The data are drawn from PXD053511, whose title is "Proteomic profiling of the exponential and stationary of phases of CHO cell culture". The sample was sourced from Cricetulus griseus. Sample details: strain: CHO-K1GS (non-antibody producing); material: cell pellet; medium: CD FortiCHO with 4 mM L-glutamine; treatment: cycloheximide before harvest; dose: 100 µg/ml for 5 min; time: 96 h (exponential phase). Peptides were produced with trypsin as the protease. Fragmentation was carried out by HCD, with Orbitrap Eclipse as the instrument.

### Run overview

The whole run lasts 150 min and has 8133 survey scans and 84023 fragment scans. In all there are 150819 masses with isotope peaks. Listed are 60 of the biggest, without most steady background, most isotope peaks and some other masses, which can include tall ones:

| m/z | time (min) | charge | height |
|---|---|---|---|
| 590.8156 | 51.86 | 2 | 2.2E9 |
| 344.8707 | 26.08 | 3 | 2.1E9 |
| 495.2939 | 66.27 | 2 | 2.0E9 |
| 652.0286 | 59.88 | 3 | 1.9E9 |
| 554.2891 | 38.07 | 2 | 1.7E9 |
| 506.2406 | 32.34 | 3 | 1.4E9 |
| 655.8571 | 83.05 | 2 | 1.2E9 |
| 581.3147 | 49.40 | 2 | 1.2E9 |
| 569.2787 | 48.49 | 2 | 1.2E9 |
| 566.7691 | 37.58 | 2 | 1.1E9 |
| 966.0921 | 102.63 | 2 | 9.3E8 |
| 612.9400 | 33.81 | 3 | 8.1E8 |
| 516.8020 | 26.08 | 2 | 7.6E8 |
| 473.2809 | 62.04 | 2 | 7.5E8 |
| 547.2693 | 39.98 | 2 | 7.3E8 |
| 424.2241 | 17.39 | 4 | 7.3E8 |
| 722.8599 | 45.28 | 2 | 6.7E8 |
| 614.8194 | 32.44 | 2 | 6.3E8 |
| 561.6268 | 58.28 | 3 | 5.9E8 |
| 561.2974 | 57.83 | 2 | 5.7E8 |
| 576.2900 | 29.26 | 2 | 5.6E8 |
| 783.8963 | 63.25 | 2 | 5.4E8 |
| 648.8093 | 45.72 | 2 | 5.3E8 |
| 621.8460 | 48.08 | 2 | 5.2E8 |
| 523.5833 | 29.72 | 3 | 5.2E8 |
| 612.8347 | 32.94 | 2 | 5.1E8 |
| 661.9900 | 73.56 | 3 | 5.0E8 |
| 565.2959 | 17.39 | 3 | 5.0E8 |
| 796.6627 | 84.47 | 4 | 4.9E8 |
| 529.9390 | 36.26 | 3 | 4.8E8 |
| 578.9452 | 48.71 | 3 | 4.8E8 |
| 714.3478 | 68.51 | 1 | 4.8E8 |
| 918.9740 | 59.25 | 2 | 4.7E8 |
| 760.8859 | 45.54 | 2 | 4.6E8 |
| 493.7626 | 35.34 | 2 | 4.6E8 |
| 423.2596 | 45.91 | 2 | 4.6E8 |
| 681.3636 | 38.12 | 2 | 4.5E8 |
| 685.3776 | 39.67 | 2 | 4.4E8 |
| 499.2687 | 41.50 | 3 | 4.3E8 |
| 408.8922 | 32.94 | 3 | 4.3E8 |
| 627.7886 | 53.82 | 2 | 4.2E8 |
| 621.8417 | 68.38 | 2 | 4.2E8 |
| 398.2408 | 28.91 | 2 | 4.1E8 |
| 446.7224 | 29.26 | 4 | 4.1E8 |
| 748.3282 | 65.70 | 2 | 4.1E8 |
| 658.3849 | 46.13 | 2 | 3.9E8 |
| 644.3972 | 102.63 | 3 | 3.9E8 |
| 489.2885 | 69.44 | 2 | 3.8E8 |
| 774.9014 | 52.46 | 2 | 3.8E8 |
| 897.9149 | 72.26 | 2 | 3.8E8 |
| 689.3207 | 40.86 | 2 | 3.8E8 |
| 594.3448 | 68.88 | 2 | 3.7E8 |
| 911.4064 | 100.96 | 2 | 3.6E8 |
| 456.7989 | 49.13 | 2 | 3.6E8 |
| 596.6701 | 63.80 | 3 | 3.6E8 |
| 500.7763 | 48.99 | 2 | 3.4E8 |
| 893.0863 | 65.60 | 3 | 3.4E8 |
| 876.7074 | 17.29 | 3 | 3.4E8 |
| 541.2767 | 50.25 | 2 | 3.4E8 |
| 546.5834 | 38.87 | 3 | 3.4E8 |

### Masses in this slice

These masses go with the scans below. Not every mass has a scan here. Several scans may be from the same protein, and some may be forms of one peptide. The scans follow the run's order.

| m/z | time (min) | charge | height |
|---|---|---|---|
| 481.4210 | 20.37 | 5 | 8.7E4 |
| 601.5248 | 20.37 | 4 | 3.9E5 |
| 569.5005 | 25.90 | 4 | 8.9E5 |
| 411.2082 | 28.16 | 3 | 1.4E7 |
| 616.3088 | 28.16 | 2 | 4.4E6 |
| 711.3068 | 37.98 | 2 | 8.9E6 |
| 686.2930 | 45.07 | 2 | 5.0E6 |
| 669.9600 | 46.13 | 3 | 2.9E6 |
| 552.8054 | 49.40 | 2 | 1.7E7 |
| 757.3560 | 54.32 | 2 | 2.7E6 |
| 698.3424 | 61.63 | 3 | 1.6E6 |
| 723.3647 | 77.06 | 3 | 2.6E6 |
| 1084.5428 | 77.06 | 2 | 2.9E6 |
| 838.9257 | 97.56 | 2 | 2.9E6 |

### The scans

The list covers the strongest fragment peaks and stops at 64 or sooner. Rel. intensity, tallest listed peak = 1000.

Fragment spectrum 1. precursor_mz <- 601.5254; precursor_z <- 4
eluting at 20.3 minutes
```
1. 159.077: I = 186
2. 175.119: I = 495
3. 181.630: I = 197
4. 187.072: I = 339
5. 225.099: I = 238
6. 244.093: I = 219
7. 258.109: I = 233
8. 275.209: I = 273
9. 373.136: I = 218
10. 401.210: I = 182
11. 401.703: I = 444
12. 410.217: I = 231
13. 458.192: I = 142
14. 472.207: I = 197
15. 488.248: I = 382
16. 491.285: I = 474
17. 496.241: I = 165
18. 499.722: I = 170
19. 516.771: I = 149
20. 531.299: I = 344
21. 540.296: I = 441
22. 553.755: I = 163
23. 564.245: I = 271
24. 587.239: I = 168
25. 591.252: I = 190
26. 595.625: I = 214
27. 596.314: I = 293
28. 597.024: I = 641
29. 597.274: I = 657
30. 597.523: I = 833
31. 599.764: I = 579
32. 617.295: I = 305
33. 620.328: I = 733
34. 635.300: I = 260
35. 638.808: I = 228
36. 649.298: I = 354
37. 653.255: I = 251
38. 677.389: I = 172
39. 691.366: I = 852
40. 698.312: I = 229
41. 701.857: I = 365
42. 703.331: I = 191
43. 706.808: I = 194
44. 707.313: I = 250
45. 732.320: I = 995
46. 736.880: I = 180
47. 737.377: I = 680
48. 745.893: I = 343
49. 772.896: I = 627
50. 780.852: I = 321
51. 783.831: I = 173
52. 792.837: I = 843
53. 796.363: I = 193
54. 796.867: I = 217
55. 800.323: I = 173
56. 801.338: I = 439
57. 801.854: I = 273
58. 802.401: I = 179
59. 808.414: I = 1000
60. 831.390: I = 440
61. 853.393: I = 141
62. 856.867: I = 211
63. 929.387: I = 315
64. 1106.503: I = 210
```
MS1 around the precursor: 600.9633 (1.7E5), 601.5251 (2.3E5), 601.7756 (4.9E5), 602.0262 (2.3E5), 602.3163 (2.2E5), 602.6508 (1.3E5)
Assignment: HSESEKNWEAVDGDQAESEKK
Confidence: 99%
Source protein: Cation-independent mannose-6-phosphate receptor (Igf2r, A0A8C2MX50)
Fragment matches: 225.10 [b2] | 275.21 [y2] | 401.21 [y7-H2O^2] | 401.70 [y7-NH3^2] | 410.22 [y7^2] | 491.29 [y4] | 496.24 [y9^2] | 499.72 [b8^2] | 553.76 [y10^2] | 564.25 [b9^2] | 591.25 [b10-NH3^2] | 597.02 [parent-H2O^4] | 597.27 [parent-NH3^4] | 597.52 [parent-NH3^4 M+1] | 599.76 [b10^2] | 620.33 [y5] | 638.81 [y12^2] | 649.30 [b11^2] | 691.37 [y6] | 698.31 [b6] | 703.33 [y13^2] | 706.81 [b12^2] | 707.31 [b12^2 M+1] | 783.83 [b14-H2O^2] | 792.84 [b14^2] | 796.36 [y14^2] | 796.87 [y14^2 M+1] | 802.40 [y7-NH3] | 853.39 [y15^2] | 856.87 [b15^2] | 1106.50 [y10]
Likely interfering peptide: AGDEVDEPSER/2 at m/z 602.26, with 175.12 [y1] | 244.09 [b3] | 373.14 [b4] | 472.21 [b5] | 488.25 [y4] | 617.30 [y5] | 732.32 [y6] | 831.39 [y7]

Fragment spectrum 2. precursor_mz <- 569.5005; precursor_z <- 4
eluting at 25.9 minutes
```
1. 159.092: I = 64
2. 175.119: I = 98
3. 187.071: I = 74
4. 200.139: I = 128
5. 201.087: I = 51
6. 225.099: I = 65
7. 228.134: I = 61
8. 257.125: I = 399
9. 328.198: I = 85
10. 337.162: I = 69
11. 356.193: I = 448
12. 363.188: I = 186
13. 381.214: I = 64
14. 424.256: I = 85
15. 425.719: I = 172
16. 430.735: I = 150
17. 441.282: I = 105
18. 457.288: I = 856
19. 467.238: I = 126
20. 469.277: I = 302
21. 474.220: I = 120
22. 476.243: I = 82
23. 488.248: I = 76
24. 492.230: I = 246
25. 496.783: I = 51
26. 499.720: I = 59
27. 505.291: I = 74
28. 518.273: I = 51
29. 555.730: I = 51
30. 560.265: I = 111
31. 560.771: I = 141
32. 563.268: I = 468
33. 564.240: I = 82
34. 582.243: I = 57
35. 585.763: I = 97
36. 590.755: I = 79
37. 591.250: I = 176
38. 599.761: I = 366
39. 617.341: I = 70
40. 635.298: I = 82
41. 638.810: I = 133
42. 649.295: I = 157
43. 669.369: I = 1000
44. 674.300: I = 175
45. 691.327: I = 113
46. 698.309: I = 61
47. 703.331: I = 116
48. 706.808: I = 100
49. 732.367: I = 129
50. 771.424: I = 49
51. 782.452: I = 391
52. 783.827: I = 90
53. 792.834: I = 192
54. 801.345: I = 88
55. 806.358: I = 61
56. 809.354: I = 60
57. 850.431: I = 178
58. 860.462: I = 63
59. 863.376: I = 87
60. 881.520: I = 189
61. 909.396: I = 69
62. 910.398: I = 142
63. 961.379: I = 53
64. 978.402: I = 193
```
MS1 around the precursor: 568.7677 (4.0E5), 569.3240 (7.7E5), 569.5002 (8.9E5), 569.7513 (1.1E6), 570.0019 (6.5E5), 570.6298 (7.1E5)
Relative to scan 1, the neutral mass is about 128.10 Da lighter. The peaks in common include that scan's b2, b6, b8^2, b9^2, b10^2, b11^2, b12^2 and b14^2. Moved by the same mass: scan 1's y4 to 363.19 (y3 here), y5 to 492.23 (y4 here), y6 to 563.27 (y5 here), y10 to 978.40 (y9 here).
Assignment: HSESEKNWEAVDGDQAESEK
Confidence: 99%
Source protein: Cation-independent mannose-6-phosphate receptor (Igf2r, A0A8C2MX50)
Fragment matches: 159.09 [immonium W] | 225.10 [b2] | 337.16 [y6-H2O^2] | 363.19 [y3] | 474.22 [y4-H2O] | 492.23 [y4] | 499.72 [b8^2] | 555.73 [b9-NH3^2] | 563.27 [y5] | 564.24 [b9^2] | 590.76 [b10-H2O^2] | 591.25 [b10-NH3^2] | 599.76 [b10^2] | 649.30 [b11^2] | 674.30 [y6-NH3] | 691.33 [y6] | 698.31 [b6] | 706.81 [b12^2] | 783.83 [b14-H2O^2] | 792.83 [b14^2] | 806.36 [y7] | 863.38 [y8] | 909.40 [y16-NH3^2] | 961.38 [y9-NH3] | 978.40 [y9]
Likely interfering peptide: GAQVLPDPGKR/2 at m/z 569.32, with 175.12 [y1] | 257.13 [b3] | 356.19 [b4] | 457.29 [y4] | 469.28 [b5] | 669.37 [y6] | 782.45 [y7] | 881.52 [y8]

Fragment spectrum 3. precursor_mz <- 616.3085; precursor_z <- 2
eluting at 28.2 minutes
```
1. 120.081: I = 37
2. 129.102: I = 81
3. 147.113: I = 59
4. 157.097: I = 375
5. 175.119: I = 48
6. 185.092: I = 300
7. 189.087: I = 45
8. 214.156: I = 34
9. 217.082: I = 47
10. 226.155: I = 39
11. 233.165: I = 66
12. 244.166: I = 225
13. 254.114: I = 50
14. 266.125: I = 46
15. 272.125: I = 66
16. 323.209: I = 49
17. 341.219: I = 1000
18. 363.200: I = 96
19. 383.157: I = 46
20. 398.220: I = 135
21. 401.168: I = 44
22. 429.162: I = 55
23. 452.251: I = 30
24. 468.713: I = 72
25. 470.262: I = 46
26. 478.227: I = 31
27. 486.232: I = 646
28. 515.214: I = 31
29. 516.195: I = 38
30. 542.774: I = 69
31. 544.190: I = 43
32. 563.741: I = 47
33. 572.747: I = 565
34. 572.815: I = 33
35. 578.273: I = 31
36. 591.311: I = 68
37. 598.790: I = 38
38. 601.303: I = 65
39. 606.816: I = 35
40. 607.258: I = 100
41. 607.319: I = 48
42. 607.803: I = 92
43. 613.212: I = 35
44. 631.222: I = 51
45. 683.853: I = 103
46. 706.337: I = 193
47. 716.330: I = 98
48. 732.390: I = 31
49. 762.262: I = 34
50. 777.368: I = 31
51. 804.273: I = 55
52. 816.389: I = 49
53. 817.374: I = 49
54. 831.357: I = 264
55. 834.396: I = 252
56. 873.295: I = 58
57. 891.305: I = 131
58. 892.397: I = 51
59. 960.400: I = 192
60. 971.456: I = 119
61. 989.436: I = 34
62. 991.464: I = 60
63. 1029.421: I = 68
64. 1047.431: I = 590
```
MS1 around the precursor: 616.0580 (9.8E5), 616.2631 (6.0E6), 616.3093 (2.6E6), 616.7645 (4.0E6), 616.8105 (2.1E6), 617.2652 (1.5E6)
Assignment: FLHQDIDSTR
Confidence: 99%
Source protein: Cation-independent mannose-6-phosphate receptor (Igf2r, A0A8C2MX50)
Fragment matches: 120.08 [immonium F] | 175.12 [y1] | 233.17 [a2] | 363.20 [y3] | 398.22 [b3] | 478.23 [y4] | 486.23 [y8^2] | 542.77 [y9^2] | 591.31 [y5] | 706.34 [y6] | 816.39 [y7-H2O] | 817.37 [y7-NH3] | 834.40 [y7] | 971.46 [y8]
Likely interfering peptide: SPSEDDMEPPK/2 at m/z 616.26, with 147.11 [y1] | 185.09 [b2] | 244.17 [y2] | 272.13 [b3] | 341.22 [y3] | 401.17 [b4] | 470.26 [y4] | 516.20 [b5] | 601.30 [y5] | 631.22 [b6] | 716.33 [y6] | 762.26 [b7] | 831.36 [y7] | 891.31 [b8] | 960.40 [y8] | 1047.43 [y9]

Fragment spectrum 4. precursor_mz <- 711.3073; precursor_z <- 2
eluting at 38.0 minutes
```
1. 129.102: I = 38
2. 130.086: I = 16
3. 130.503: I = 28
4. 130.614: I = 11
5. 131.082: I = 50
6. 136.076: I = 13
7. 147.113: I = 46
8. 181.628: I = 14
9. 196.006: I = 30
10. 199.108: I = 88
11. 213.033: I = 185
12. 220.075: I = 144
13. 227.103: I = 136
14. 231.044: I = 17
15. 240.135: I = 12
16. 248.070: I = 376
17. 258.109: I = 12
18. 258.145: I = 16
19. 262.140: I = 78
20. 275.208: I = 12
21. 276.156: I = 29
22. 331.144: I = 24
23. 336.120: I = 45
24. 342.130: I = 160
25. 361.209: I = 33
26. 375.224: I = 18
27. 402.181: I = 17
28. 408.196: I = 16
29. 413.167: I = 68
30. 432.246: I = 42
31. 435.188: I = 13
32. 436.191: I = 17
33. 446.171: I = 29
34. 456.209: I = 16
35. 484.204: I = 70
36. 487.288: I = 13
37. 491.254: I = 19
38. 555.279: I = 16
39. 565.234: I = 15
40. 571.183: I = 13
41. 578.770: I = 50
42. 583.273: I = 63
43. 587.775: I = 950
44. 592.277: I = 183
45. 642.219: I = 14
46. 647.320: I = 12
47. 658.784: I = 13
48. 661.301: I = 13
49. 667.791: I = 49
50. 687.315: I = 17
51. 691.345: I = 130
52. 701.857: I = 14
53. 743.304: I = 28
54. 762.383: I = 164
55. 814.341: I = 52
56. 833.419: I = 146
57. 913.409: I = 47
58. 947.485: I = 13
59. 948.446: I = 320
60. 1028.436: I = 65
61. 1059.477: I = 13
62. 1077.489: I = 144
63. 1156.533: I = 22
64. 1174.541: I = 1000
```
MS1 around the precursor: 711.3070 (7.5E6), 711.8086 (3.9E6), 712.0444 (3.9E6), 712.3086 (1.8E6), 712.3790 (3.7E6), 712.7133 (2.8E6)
Assignment: SC[+57.0215]PEDAAVC[+57.0215]AVDK
Confidence: 99%
Source protein: Cation-independent mannose-6-phosphate receptor (Igf2r, A0A8C2MX50)
Fragment matches: 129.10 [y1-H2O] | 130.09 [y1-NH3] | 147.11 [y1] | 199.11 [int(PE-CO)] | 220.08 [a2] | 227.10 [int(PE)] | 248.07 [b2] | 258.11 [int(DAA)] | 262.14 [y2] | 331.14 [int(AVC[+57.0215])] | 342.13 [int(PED)] | 361.21 [y3] | 402.18 [int(AAVC[+57.0215])] | 413.17 [int(PEDA)] | 432.25 [y4] | 446.17 [int(C[+57.0215]AVD)] | 484.20 [int(PEDAA)] | 571.18 [b5-H2O] | 578.77 [y11-H2O^2] | 583.27 [int(PEDAAV)] | 587.78 [y11^2] | 592.28 [y5] | 642.22 [b6-H2O] | 658.78 [y12-H2O^2] | 667.79 [y12^2] | 691.35 [y6] | 762.38 [y7] | 833.42 [y8] | 948.45 [y9] | 1059.48 [y10-H2O] | 1077.49 [y10] | 1156.53 [y11-H2O] | 1174.54 [y11]

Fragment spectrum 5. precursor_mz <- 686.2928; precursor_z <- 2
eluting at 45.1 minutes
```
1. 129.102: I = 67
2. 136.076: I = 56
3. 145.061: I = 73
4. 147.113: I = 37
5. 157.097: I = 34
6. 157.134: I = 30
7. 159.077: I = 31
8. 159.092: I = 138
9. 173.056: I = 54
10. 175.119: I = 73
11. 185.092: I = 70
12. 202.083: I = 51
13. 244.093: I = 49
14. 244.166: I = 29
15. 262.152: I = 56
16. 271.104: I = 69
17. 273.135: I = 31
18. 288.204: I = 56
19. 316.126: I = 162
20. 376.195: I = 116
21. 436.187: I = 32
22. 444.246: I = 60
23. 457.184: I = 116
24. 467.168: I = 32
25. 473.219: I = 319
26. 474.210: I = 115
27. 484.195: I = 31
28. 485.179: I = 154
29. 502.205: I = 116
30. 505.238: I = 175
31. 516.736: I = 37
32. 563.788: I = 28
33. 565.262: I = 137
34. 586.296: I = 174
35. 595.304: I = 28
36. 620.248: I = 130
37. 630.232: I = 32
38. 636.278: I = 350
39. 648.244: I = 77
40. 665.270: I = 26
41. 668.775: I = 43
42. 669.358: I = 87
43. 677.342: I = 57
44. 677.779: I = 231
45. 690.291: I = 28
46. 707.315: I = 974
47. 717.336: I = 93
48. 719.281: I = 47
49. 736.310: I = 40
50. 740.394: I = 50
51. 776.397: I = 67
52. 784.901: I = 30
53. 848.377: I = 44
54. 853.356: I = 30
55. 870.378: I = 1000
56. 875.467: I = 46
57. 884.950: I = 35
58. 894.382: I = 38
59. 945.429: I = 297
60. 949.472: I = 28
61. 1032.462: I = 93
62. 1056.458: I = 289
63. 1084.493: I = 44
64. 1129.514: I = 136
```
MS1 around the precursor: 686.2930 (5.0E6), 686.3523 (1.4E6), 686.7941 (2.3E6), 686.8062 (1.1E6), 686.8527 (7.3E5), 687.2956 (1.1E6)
Assignment: SGGNWYAMENSR
Confidence: 99%
Source protein: Cation-independent mannose-6-phosphate receptor (Igf2r, A0A8C2MX50)
Fragment matches: 136.08 [immonium Y] | 145.06 [b2] | 159.09 [immonium W] | 175.12 [y1] | 202.08 [b3] | 262.15 [y2] | 316.13 [b4] | 376.20 [y3] | 474.21 [a5] | 484.20 [b5-H2O] | 485.18 [b5-NH3] | 502.21 [b5] | 505.24 [y4] | 636.28 [y5] | 648.24 [b6-NH3] | 665.27 [b6] | 677.78 [parent-NH3^2] | 690.29 [y6-NH3] | 707.32 [y6] | 719.28 [b7-NH3] | 736.31 [b7] | 853.36 [y7-NH3] | 870.38 [y7] | 1056.46 [y8]
Likely interfering peptide: DGAPSPMMPNEAR/2 at m/z 686.81, with 173.06 [b2] | 244.09 [b3] | 586.30 [y5] | 717.34 [y6] | 848.38 [y7] | 945.43 [y8] | 1032.46 [y9] | 1129.51 [y10]

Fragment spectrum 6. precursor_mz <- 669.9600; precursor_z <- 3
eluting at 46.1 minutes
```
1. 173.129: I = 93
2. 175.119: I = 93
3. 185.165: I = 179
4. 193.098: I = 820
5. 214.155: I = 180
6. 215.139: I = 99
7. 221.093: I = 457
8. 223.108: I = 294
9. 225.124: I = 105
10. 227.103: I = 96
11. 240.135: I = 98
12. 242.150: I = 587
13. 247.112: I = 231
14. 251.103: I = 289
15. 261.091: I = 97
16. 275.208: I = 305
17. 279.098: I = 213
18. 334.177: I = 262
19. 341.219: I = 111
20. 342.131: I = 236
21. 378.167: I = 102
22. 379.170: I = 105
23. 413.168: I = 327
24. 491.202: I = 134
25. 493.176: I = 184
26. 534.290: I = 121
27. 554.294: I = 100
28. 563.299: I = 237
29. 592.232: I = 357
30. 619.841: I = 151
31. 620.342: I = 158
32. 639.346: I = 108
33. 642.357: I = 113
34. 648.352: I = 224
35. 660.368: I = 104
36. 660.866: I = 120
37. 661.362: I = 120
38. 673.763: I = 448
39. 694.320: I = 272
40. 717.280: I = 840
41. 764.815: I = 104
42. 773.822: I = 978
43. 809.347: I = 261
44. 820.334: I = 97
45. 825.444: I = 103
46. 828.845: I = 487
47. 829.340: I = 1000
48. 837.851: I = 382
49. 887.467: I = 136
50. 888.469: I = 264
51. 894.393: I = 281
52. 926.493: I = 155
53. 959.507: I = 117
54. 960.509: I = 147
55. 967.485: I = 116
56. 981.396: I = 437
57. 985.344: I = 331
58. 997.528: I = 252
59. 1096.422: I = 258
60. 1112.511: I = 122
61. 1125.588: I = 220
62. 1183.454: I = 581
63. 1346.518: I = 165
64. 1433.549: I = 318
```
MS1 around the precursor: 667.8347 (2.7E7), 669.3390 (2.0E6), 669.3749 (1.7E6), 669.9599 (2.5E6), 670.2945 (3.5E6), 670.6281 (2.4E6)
Assignment: GYIQLSYSDGDDC[+57.0215]GSDKK
Confidence: 99%
Source protein: Cation-independent mannose-6-phosphate receptor (Igf2r, A0A8C2MX50)
Fragment matches: 193.10 [a2] | 214.16 [int(IQ-CO)] | 221.09 [b2] | 223.11 [int(SY-CO)] | 242.15 [int(IQ)] | 251.10 [int(SY)] | 275.21 [y2] | 334.18 [b3] | 491.20 [y9^2] | 534.29 [y5] | 592.23 [y11^2] | 673.76 [y12^2] | 694.32 [y6] | 717.28 [y13^2] | 764.82 [y14-H2O^2] | 773.82 [y14^2] | 809.35 [y7] | 828.85 [y15-H2O^2] | 829.34 [y15-NH3^2] | 837.85 [y15^2] | 894.39 [y16^2] | 981.40 [y9] | 1096.42 [y10] | 1183.45 [y11] | 1346.52 [y12] | 1433.55 [y13]

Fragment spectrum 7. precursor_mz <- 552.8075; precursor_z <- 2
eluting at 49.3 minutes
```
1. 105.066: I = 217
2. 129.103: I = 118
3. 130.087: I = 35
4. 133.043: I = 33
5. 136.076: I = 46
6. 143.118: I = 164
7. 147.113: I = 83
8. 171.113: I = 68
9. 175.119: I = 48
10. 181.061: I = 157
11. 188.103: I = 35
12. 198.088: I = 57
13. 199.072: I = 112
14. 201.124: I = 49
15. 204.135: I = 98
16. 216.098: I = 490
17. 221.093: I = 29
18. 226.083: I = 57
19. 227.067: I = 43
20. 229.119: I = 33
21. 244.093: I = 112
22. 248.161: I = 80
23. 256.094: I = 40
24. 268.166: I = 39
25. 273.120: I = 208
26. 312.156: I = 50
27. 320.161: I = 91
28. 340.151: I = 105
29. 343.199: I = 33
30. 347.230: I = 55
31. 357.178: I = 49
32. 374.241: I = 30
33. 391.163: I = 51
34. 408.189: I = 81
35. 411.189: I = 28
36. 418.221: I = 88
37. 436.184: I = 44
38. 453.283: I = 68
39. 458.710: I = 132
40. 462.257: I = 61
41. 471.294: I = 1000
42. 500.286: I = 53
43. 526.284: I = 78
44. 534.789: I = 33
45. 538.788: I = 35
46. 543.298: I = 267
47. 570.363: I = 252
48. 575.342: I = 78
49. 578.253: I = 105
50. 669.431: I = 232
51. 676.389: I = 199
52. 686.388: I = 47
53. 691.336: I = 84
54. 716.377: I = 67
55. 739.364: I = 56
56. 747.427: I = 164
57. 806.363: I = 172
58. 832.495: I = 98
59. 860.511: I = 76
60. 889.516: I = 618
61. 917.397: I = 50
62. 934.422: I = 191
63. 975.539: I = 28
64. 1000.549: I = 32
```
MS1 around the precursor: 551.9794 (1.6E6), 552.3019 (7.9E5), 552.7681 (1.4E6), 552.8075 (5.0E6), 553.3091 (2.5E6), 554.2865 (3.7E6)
Assignment: SQGYVVPGIGK
Confidence: 99%
Source protein: Cation-independent mannose-6-phosphate receptor (Igf2r, A0A8C2MX50)
Fragment matches: 129.10 [y1-H2O] | 130.09 [y1-NH3] | 136.08 [immonium Y] | 143.12 [int(GI-CO)] | 147.11 [y1] | 171.11 [int(GI)] | 188.10 [a2] | 198.09 [b2-H2O] | 199.07 [b2-NH3] | 204.14 [y2] | 216.10 [b2] | 221.09 [int(GY)] | 256.09 [b3-NH3] | 268.17 [int(PGI)] | 273.12 [b3] | 320.16 [int(GYV)] | 374.24 [y4] | 408.19 [a4] | 436.18 [b4] | 471.29 [y5] | 570.36 [y6] | 669.43 [y7] | 832.50 [y8] | 889.52 [y9] | 1000.55 [y10-NH3]
Likely interfering peptide: QDLATLDVTK/2 at m/z 552.30, with 244.09 [b2] | 248.16 [y2] | 347.23 [y3] | 357.18 [b3] | 462.26 [y4] | 575.34 [y5] | 676.39 [y6] | 747.43 [y7] | 860.51 [y8] | 975.54 [y9]

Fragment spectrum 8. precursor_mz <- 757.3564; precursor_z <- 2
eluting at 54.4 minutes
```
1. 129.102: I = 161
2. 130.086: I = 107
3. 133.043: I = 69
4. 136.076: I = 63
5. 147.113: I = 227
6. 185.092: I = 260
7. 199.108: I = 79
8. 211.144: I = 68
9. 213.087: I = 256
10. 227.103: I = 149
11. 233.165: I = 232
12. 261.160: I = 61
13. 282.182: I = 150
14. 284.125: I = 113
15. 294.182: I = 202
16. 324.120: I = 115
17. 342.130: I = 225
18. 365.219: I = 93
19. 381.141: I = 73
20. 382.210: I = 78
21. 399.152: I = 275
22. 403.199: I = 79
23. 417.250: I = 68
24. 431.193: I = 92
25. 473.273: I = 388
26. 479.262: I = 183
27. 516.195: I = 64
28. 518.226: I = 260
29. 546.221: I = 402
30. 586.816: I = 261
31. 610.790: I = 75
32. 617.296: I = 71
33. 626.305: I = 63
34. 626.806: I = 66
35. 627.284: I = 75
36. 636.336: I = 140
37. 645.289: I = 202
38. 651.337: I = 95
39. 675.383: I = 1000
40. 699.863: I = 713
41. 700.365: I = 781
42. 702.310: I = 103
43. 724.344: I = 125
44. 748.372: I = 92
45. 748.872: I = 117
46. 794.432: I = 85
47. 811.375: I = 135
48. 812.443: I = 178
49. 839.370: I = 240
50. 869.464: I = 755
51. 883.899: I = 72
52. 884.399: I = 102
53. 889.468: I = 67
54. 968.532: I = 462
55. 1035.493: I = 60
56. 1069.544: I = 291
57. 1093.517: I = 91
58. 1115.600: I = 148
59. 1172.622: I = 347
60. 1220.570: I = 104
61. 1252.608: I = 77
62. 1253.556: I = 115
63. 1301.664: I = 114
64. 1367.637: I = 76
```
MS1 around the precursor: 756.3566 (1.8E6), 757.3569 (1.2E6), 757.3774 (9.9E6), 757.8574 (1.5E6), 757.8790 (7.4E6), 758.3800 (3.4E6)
Assignment: FIC[+57.0215]NDDIYPGTAK
Confidence: 90%
Source protein: Cation-independent mannose-6-phosphate receptor (Igf2r, A0A8C2MX50)
Fragment matches: 129.10 [y1-H2O] | 130.09 [y1-NH3] | 133.04 [immonium C(cam)] | 136.08 [immonium Y] | 147.11 [y1] | 233.17 [a2] | 261.16 [b2] | 473.27 [y5] | 627.28 [y11^2] | 636.34 [y6] | 1093.52 [y10] | 1253.56 [y11]
Likely interfering peptide: DPEGFVGHPVNAFK/2 at m/z 757.38, with 213.09 [b2] | 294.18 [y2] | 342.13 [b3] | 365.22 [y3] | 399.15 [b4] | 479.26 [y4] | 546.22 [b5] | 645.29 [b6] | 675.38 [y6] | 702.31 [b7] | 812.44 [y7] | 839.37 [b8] | 869.46 [y8] | 968.53 [y9] | 1035.49 [b10] | 1115.60 [y10] | 1172.62 [y11] | 1220.57 [b12] | 1301.66 [y12] | 1367.64 [b13]

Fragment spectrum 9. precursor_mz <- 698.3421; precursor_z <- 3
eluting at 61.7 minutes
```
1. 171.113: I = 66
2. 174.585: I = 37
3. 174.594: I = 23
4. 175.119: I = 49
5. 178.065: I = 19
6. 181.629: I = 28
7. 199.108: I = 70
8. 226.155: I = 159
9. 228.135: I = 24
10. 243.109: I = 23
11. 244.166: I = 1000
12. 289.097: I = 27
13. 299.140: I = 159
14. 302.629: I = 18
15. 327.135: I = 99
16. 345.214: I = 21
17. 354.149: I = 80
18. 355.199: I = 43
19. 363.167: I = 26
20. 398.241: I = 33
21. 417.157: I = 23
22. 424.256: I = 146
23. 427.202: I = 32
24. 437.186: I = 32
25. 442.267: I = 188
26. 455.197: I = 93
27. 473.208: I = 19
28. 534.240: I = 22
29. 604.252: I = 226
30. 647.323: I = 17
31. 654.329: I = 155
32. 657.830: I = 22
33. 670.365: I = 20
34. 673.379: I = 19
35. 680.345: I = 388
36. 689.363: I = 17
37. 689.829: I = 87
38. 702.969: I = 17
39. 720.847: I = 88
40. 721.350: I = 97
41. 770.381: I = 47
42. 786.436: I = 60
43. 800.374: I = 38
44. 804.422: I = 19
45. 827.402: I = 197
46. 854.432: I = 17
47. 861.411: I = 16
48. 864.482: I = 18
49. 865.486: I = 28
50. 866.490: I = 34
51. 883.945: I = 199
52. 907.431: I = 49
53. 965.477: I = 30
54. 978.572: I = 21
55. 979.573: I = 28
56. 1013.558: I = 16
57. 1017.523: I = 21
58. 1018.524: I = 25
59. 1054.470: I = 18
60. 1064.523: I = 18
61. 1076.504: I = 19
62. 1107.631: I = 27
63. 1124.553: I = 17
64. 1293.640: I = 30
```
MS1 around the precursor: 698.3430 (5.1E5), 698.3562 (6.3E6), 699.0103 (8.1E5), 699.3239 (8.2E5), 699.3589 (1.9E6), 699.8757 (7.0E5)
Assignment: YYINVC[+57.0215]RPLNPVPGC[+57.0215]DR
Confidence: 99%
Source protein: Cation-independent mannose-6-phosphate receptor (Igf2r, A0A8C2MX50)
Fragment matches: 175.12 [y1] | 299.14 [a2] | 302.63 [y5^2] | 327.14 [b2] | 424.26 [int(LNPV)] | 604.25 [y5] | 647.32 [b10^2] | 720.85 [y12^2] | 721.35 [y12^2 M+1] | 770.38 [y13^2] | 800.37 [y7] | 827.40 [y14^2] | 883.95 [y15^2] | 965.48 [y16^2] | 1124.55 [y10] | 1293.64 [b10]

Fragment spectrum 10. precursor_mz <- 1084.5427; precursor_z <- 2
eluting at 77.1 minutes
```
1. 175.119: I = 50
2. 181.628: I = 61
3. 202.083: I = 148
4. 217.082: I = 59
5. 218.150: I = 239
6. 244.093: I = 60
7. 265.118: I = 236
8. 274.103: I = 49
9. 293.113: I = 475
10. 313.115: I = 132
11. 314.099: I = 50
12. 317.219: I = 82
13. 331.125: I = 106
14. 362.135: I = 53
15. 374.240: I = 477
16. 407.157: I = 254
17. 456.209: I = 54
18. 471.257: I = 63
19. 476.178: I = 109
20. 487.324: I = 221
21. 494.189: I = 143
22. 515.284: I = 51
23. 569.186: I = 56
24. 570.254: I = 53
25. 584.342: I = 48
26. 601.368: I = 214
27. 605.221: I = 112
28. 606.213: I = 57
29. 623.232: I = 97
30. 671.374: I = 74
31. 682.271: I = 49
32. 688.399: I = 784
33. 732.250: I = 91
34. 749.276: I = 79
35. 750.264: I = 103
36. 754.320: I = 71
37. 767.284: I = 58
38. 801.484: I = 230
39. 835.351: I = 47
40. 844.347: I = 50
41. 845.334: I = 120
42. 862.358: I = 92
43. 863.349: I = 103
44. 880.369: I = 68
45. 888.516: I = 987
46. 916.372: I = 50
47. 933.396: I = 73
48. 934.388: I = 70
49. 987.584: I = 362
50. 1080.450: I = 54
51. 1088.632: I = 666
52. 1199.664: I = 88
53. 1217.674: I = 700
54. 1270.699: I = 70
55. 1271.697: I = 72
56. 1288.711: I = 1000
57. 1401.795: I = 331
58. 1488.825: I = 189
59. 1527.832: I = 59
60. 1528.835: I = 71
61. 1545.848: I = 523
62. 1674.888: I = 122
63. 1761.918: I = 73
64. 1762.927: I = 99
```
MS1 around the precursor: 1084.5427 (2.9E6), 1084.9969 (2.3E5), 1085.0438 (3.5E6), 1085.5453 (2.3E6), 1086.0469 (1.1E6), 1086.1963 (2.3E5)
Assignment: YENSEGSLAETVSISNLGVAK
Confidence: 99%
Source protein: Cation-independent mannose-6-phosphate receptor (Igf2r, A0A8C2MX50)
Fragment matches: 202.08 [int(NS)] | 217.08 [int(SE)] | 218.15 [y2] | 244.09 [int(EN)] | 265.12 [a2] | 274.10 [int(SEG)] | 293.11 [b2] | 313.12 [int(ENS-H2O)] | 317.22 [y3] | 331.13 [int(ENS)] | 374.24 [y4] | 407.16 [b3] | 476.18 [b4-H2O] | 487.32 [y5] | 494.19 [b4] | 584.34 [y6-NH3] | 601.37 [y6] | 605.22 [b5-H2O] | 623.23 [b5] | 671.37 [y7-NH3] | 688.40 [y7] | 749.28 [b7-H2O] | 750.26 [b7-NH3] | 767.28 [b7] | 801.48 [y8] | 862.36 [b8-H2O] | 863.35 [b8-NH3] | 880.37 [b8] | 888.52 [y9] | 933.40 [b9-H2O] | 934.39 [b9-NH3] | 987.58 [y10] | 1080.45 [b10] | 1088.63 [y11] | 1199.66 [y12-H2O] | 1217.67 [y12] | 1270.70 [y13-H2O] | 1271.70 [y13-NH3] | 1288.71 [y13] | 1401.80 [y14] | 1488.83 [y15] | 1527.83 [y16-H2O] | 1528.84 [y16-NH3] | 1545.85 [y16] | 1674.89 [y17] | 1761.92 [y18] | 1762.93 [y18 M+1]

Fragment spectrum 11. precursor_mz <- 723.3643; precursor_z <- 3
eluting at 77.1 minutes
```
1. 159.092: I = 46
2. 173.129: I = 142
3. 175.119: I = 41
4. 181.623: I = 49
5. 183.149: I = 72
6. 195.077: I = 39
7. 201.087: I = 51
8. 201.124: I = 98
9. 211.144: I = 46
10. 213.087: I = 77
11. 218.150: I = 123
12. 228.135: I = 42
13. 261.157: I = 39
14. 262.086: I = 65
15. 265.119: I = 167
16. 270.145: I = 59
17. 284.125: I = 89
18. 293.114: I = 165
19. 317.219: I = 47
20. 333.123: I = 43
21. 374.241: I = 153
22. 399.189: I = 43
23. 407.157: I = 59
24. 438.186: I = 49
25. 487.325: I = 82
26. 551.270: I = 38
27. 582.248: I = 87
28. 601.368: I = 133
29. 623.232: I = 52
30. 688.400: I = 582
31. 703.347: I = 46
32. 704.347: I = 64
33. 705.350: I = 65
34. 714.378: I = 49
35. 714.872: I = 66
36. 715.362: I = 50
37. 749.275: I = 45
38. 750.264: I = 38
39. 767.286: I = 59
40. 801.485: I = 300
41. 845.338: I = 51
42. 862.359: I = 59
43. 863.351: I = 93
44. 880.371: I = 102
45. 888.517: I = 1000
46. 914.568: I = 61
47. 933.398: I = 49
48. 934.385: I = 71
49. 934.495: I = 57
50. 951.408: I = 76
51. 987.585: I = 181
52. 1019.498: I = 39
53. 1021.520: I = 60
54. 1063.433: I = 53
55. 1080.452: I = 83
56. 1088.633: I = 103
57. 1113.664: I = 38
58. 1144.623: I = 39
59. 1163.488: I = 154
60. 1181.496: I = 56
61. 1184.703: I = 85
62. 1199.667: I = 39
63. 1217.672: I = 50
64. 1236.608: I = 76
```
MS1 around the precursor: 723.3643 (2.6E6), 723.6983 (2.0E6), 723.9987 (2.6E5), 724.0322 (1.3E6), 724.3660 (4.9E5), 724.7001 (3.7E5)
Same neutral mass as scan 10, at another charge and at about the same time. The peaks in common include that scan's y5, y6, y7, y8, y9, y10, y11 and y12.
Assignment: YENSEGSLAETVSISNLGVAK
Confidence: 99%
Source protein: Cation-independent mannose-6-phosphate receptor (Igf2r, A0A8C2MX50)
Fragment matches: 201.09 [int(AE)] | 201.12 [y2-NH3] | 218.15 [y2] | 228.14 [int(NL)] | 265.12 [a2] | 293.11 [b2] | 317.22 [y3] | 374.24 [y4] | 407.16 [b3] | 487.33 [y5] | 601.37 [y6] | 623.23 [b5] | 688.40 [y7] | 749.28 [b7-H2O] | 750.26 [b7-NH3] | 767.29 [b7] | 801.49 [y8] | 862.36 [b8-H2O] | 863.35 [b8-NH3] | 880.37 [b8] | 888.52 [y9] | 933.40 [b9-H2O] | 934.39 [b9-NH3] | 951.41 [b9] | 987.59 [y10] | 1063.43 [b10-NH3] | 1080.45 [b10] | 1088.63 [y11] | 1163.49 [b11-H2O] | 1181.50 [b11] | 1199.67 [y12-H2O] | 1217.67 [y12]
Likely interfering peptide: TC[+57.0215]AAQSLVQLLNK/2 at m/z 723.39, with 261.16 [y2] | 262.09 [b2] | 333.12 [b3] | 914.57 [y8] | 1113.66 [y10] | 1184.70 [y11]

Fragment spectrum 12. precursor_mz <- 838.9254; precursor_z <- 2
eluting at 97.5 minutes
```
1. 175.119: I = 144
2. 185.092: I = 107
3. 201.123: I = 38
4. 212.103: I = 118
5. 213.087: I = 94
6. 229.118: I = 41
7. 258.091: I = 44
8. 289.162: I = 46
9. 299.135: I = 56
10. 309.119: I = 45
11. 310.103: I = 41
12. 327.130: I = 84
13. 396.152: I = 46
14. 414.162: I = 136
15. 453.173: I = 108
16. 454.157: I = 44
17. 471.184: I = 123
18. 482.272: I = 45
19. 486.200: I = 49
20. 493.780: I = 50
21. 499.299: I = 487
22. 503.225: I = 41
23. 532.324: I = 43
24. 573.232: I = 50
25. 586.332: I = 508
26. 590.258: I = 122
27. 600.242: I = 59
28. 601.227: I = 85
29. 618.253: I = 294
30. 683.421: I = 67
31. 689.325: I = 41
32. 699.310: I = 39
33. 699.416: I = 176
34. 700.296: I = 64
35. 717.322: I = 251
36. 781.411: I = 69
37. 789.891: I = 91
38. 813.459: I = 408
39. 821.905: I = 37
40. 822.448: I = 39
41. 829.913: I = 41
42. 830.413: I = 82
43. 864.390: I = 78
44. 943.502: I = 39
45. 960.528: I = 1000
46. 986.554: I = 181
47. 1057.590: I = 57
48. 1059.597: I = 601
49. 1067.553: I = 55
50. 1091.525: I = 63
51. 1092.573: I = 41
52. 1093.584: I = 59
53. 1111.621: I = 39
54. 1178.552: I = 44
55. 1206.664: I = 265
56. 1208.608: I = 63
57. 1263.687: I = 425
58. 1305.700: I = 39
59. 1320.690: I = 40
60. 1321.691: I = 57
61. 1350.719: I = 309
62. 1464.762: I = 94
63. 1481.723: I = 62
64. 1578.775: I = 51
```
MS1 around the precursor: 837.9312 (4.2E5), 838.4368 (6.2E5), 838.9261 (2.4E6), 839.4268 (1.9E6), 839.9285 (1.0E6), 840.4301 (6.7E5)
Assignment: DPNSGFVFNLSPLNR
Confidence: 99%
Source protein: Cation-independent mannose-6-phosphate receptor (Igf2r, A0A8C2MX50)
Fragment matches: 175.12 [y1] | 185.09 [a2] | 201.12 [int(LS)] | 212.10 [int(PN)] | 213.09 [b2] | 289.16 [y2] | 299.14 [a3] | 309.12 [b3-H2O] | 310.10 [b3-NH3] | 327.13 [b3] | 396.15 [b4-H2O] | 414.16 [b4] | 453.17 [b5-H2O] | 454.16 [b5-NH3] | 471.18 [b5] | 482.27 [y4-NH3] | 499.30 [y4] | 503.23 [int(PNSGF)] | 586.33 [y5] | 590.26 [a6] | 600.24 [b6-H2O] | 601.23 [b6-NH3] | 618.25 [b6] | 689.33 [a7] | 699.31 [b7-H2O] | 699.42 [y6] | 700.30 [b7-NH3] | 717.32 [b7] | 781.41 [y14^2] | 813.46 [y7] | 829.91 [parent-H2O^2] | 830.41 [parent-NH3^2] | 864.39 [b8] | 943.50 [y8-NH3] | 960.53 [y8] | 1059.60 [y9] | 1091.53 [b10] | 1178.55 [b11] | 1206.66 [y10] | 1263.69 [y11] | 1350.72 [y12] | 1464.76 [y13]
Likely interfering peptide: VETGVLKPGMVVTFAPVNVTTEVK/3 at m/z 839.14, with 229.12 [b2] | 986.55 [y9] | 1057.59 [y10] | 1111.62 [b11] | 1305.70 [y12]

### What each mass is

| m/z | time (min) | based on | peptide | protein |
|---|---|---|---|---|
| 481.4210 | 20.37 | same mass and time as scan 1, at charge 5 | HSESEKNWEAVDGDQAESEKK | Igf2r |
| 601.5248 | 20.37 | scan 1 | HSESEKNWEAVDGDQAESEKK | Igf2r |
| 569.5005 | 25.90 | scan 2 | HSESEKNWEAVDGDQAESEK | Igf2r |
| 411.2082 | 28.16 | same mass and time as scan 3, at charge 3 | FLHQDIDSTR | Igf2r |
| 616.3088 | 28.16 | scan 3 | FLHQDIDSTR | Igf2r |
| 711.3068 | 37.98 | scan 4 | SC[+57.0215]PEDAAVC[+57.0215]AVDK | Igf2r |
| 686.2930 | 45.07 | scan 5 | SGGNWYAMENSR | Igf2r |
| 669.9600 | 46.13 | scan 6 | GYIQLSYSDGDDC[+57.0215]GSDKK | Igf2r |
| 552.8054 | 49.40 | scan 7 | SQGYVVPGIGK | Igf2r |
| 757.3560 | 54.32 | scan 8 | FIC[+57.0215]NDDIYPGTAK | Igf2r |
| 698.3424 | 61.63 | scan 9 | YYINVC[+57.0215]RPLNPVPGC[+57.0215]DR | Igf2r |
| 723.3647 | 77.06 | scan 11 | YENSEGSLAETVSISNLGVAK | Igf2r |
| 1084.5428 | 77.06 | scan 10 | YENSEGSLAETVSISNLGVAK | Igf2r |
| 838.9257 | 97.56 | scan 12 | DPNSGFVFNLSPLNR | Igf2r |

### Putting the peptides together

- Scans 1, 2, 3, 4, 5, 6, 7, 8, 9, 10, 11 and 12: 11 peptides of Cation-independent mannose-6-phosphate receptor (Igf2r, A0A8C2MX50). These scans cover residues 492-512, 530-542, 560-577, 790-801, 809-825, 834-854, 938-963 and 1038-1060 of its 2491 residues.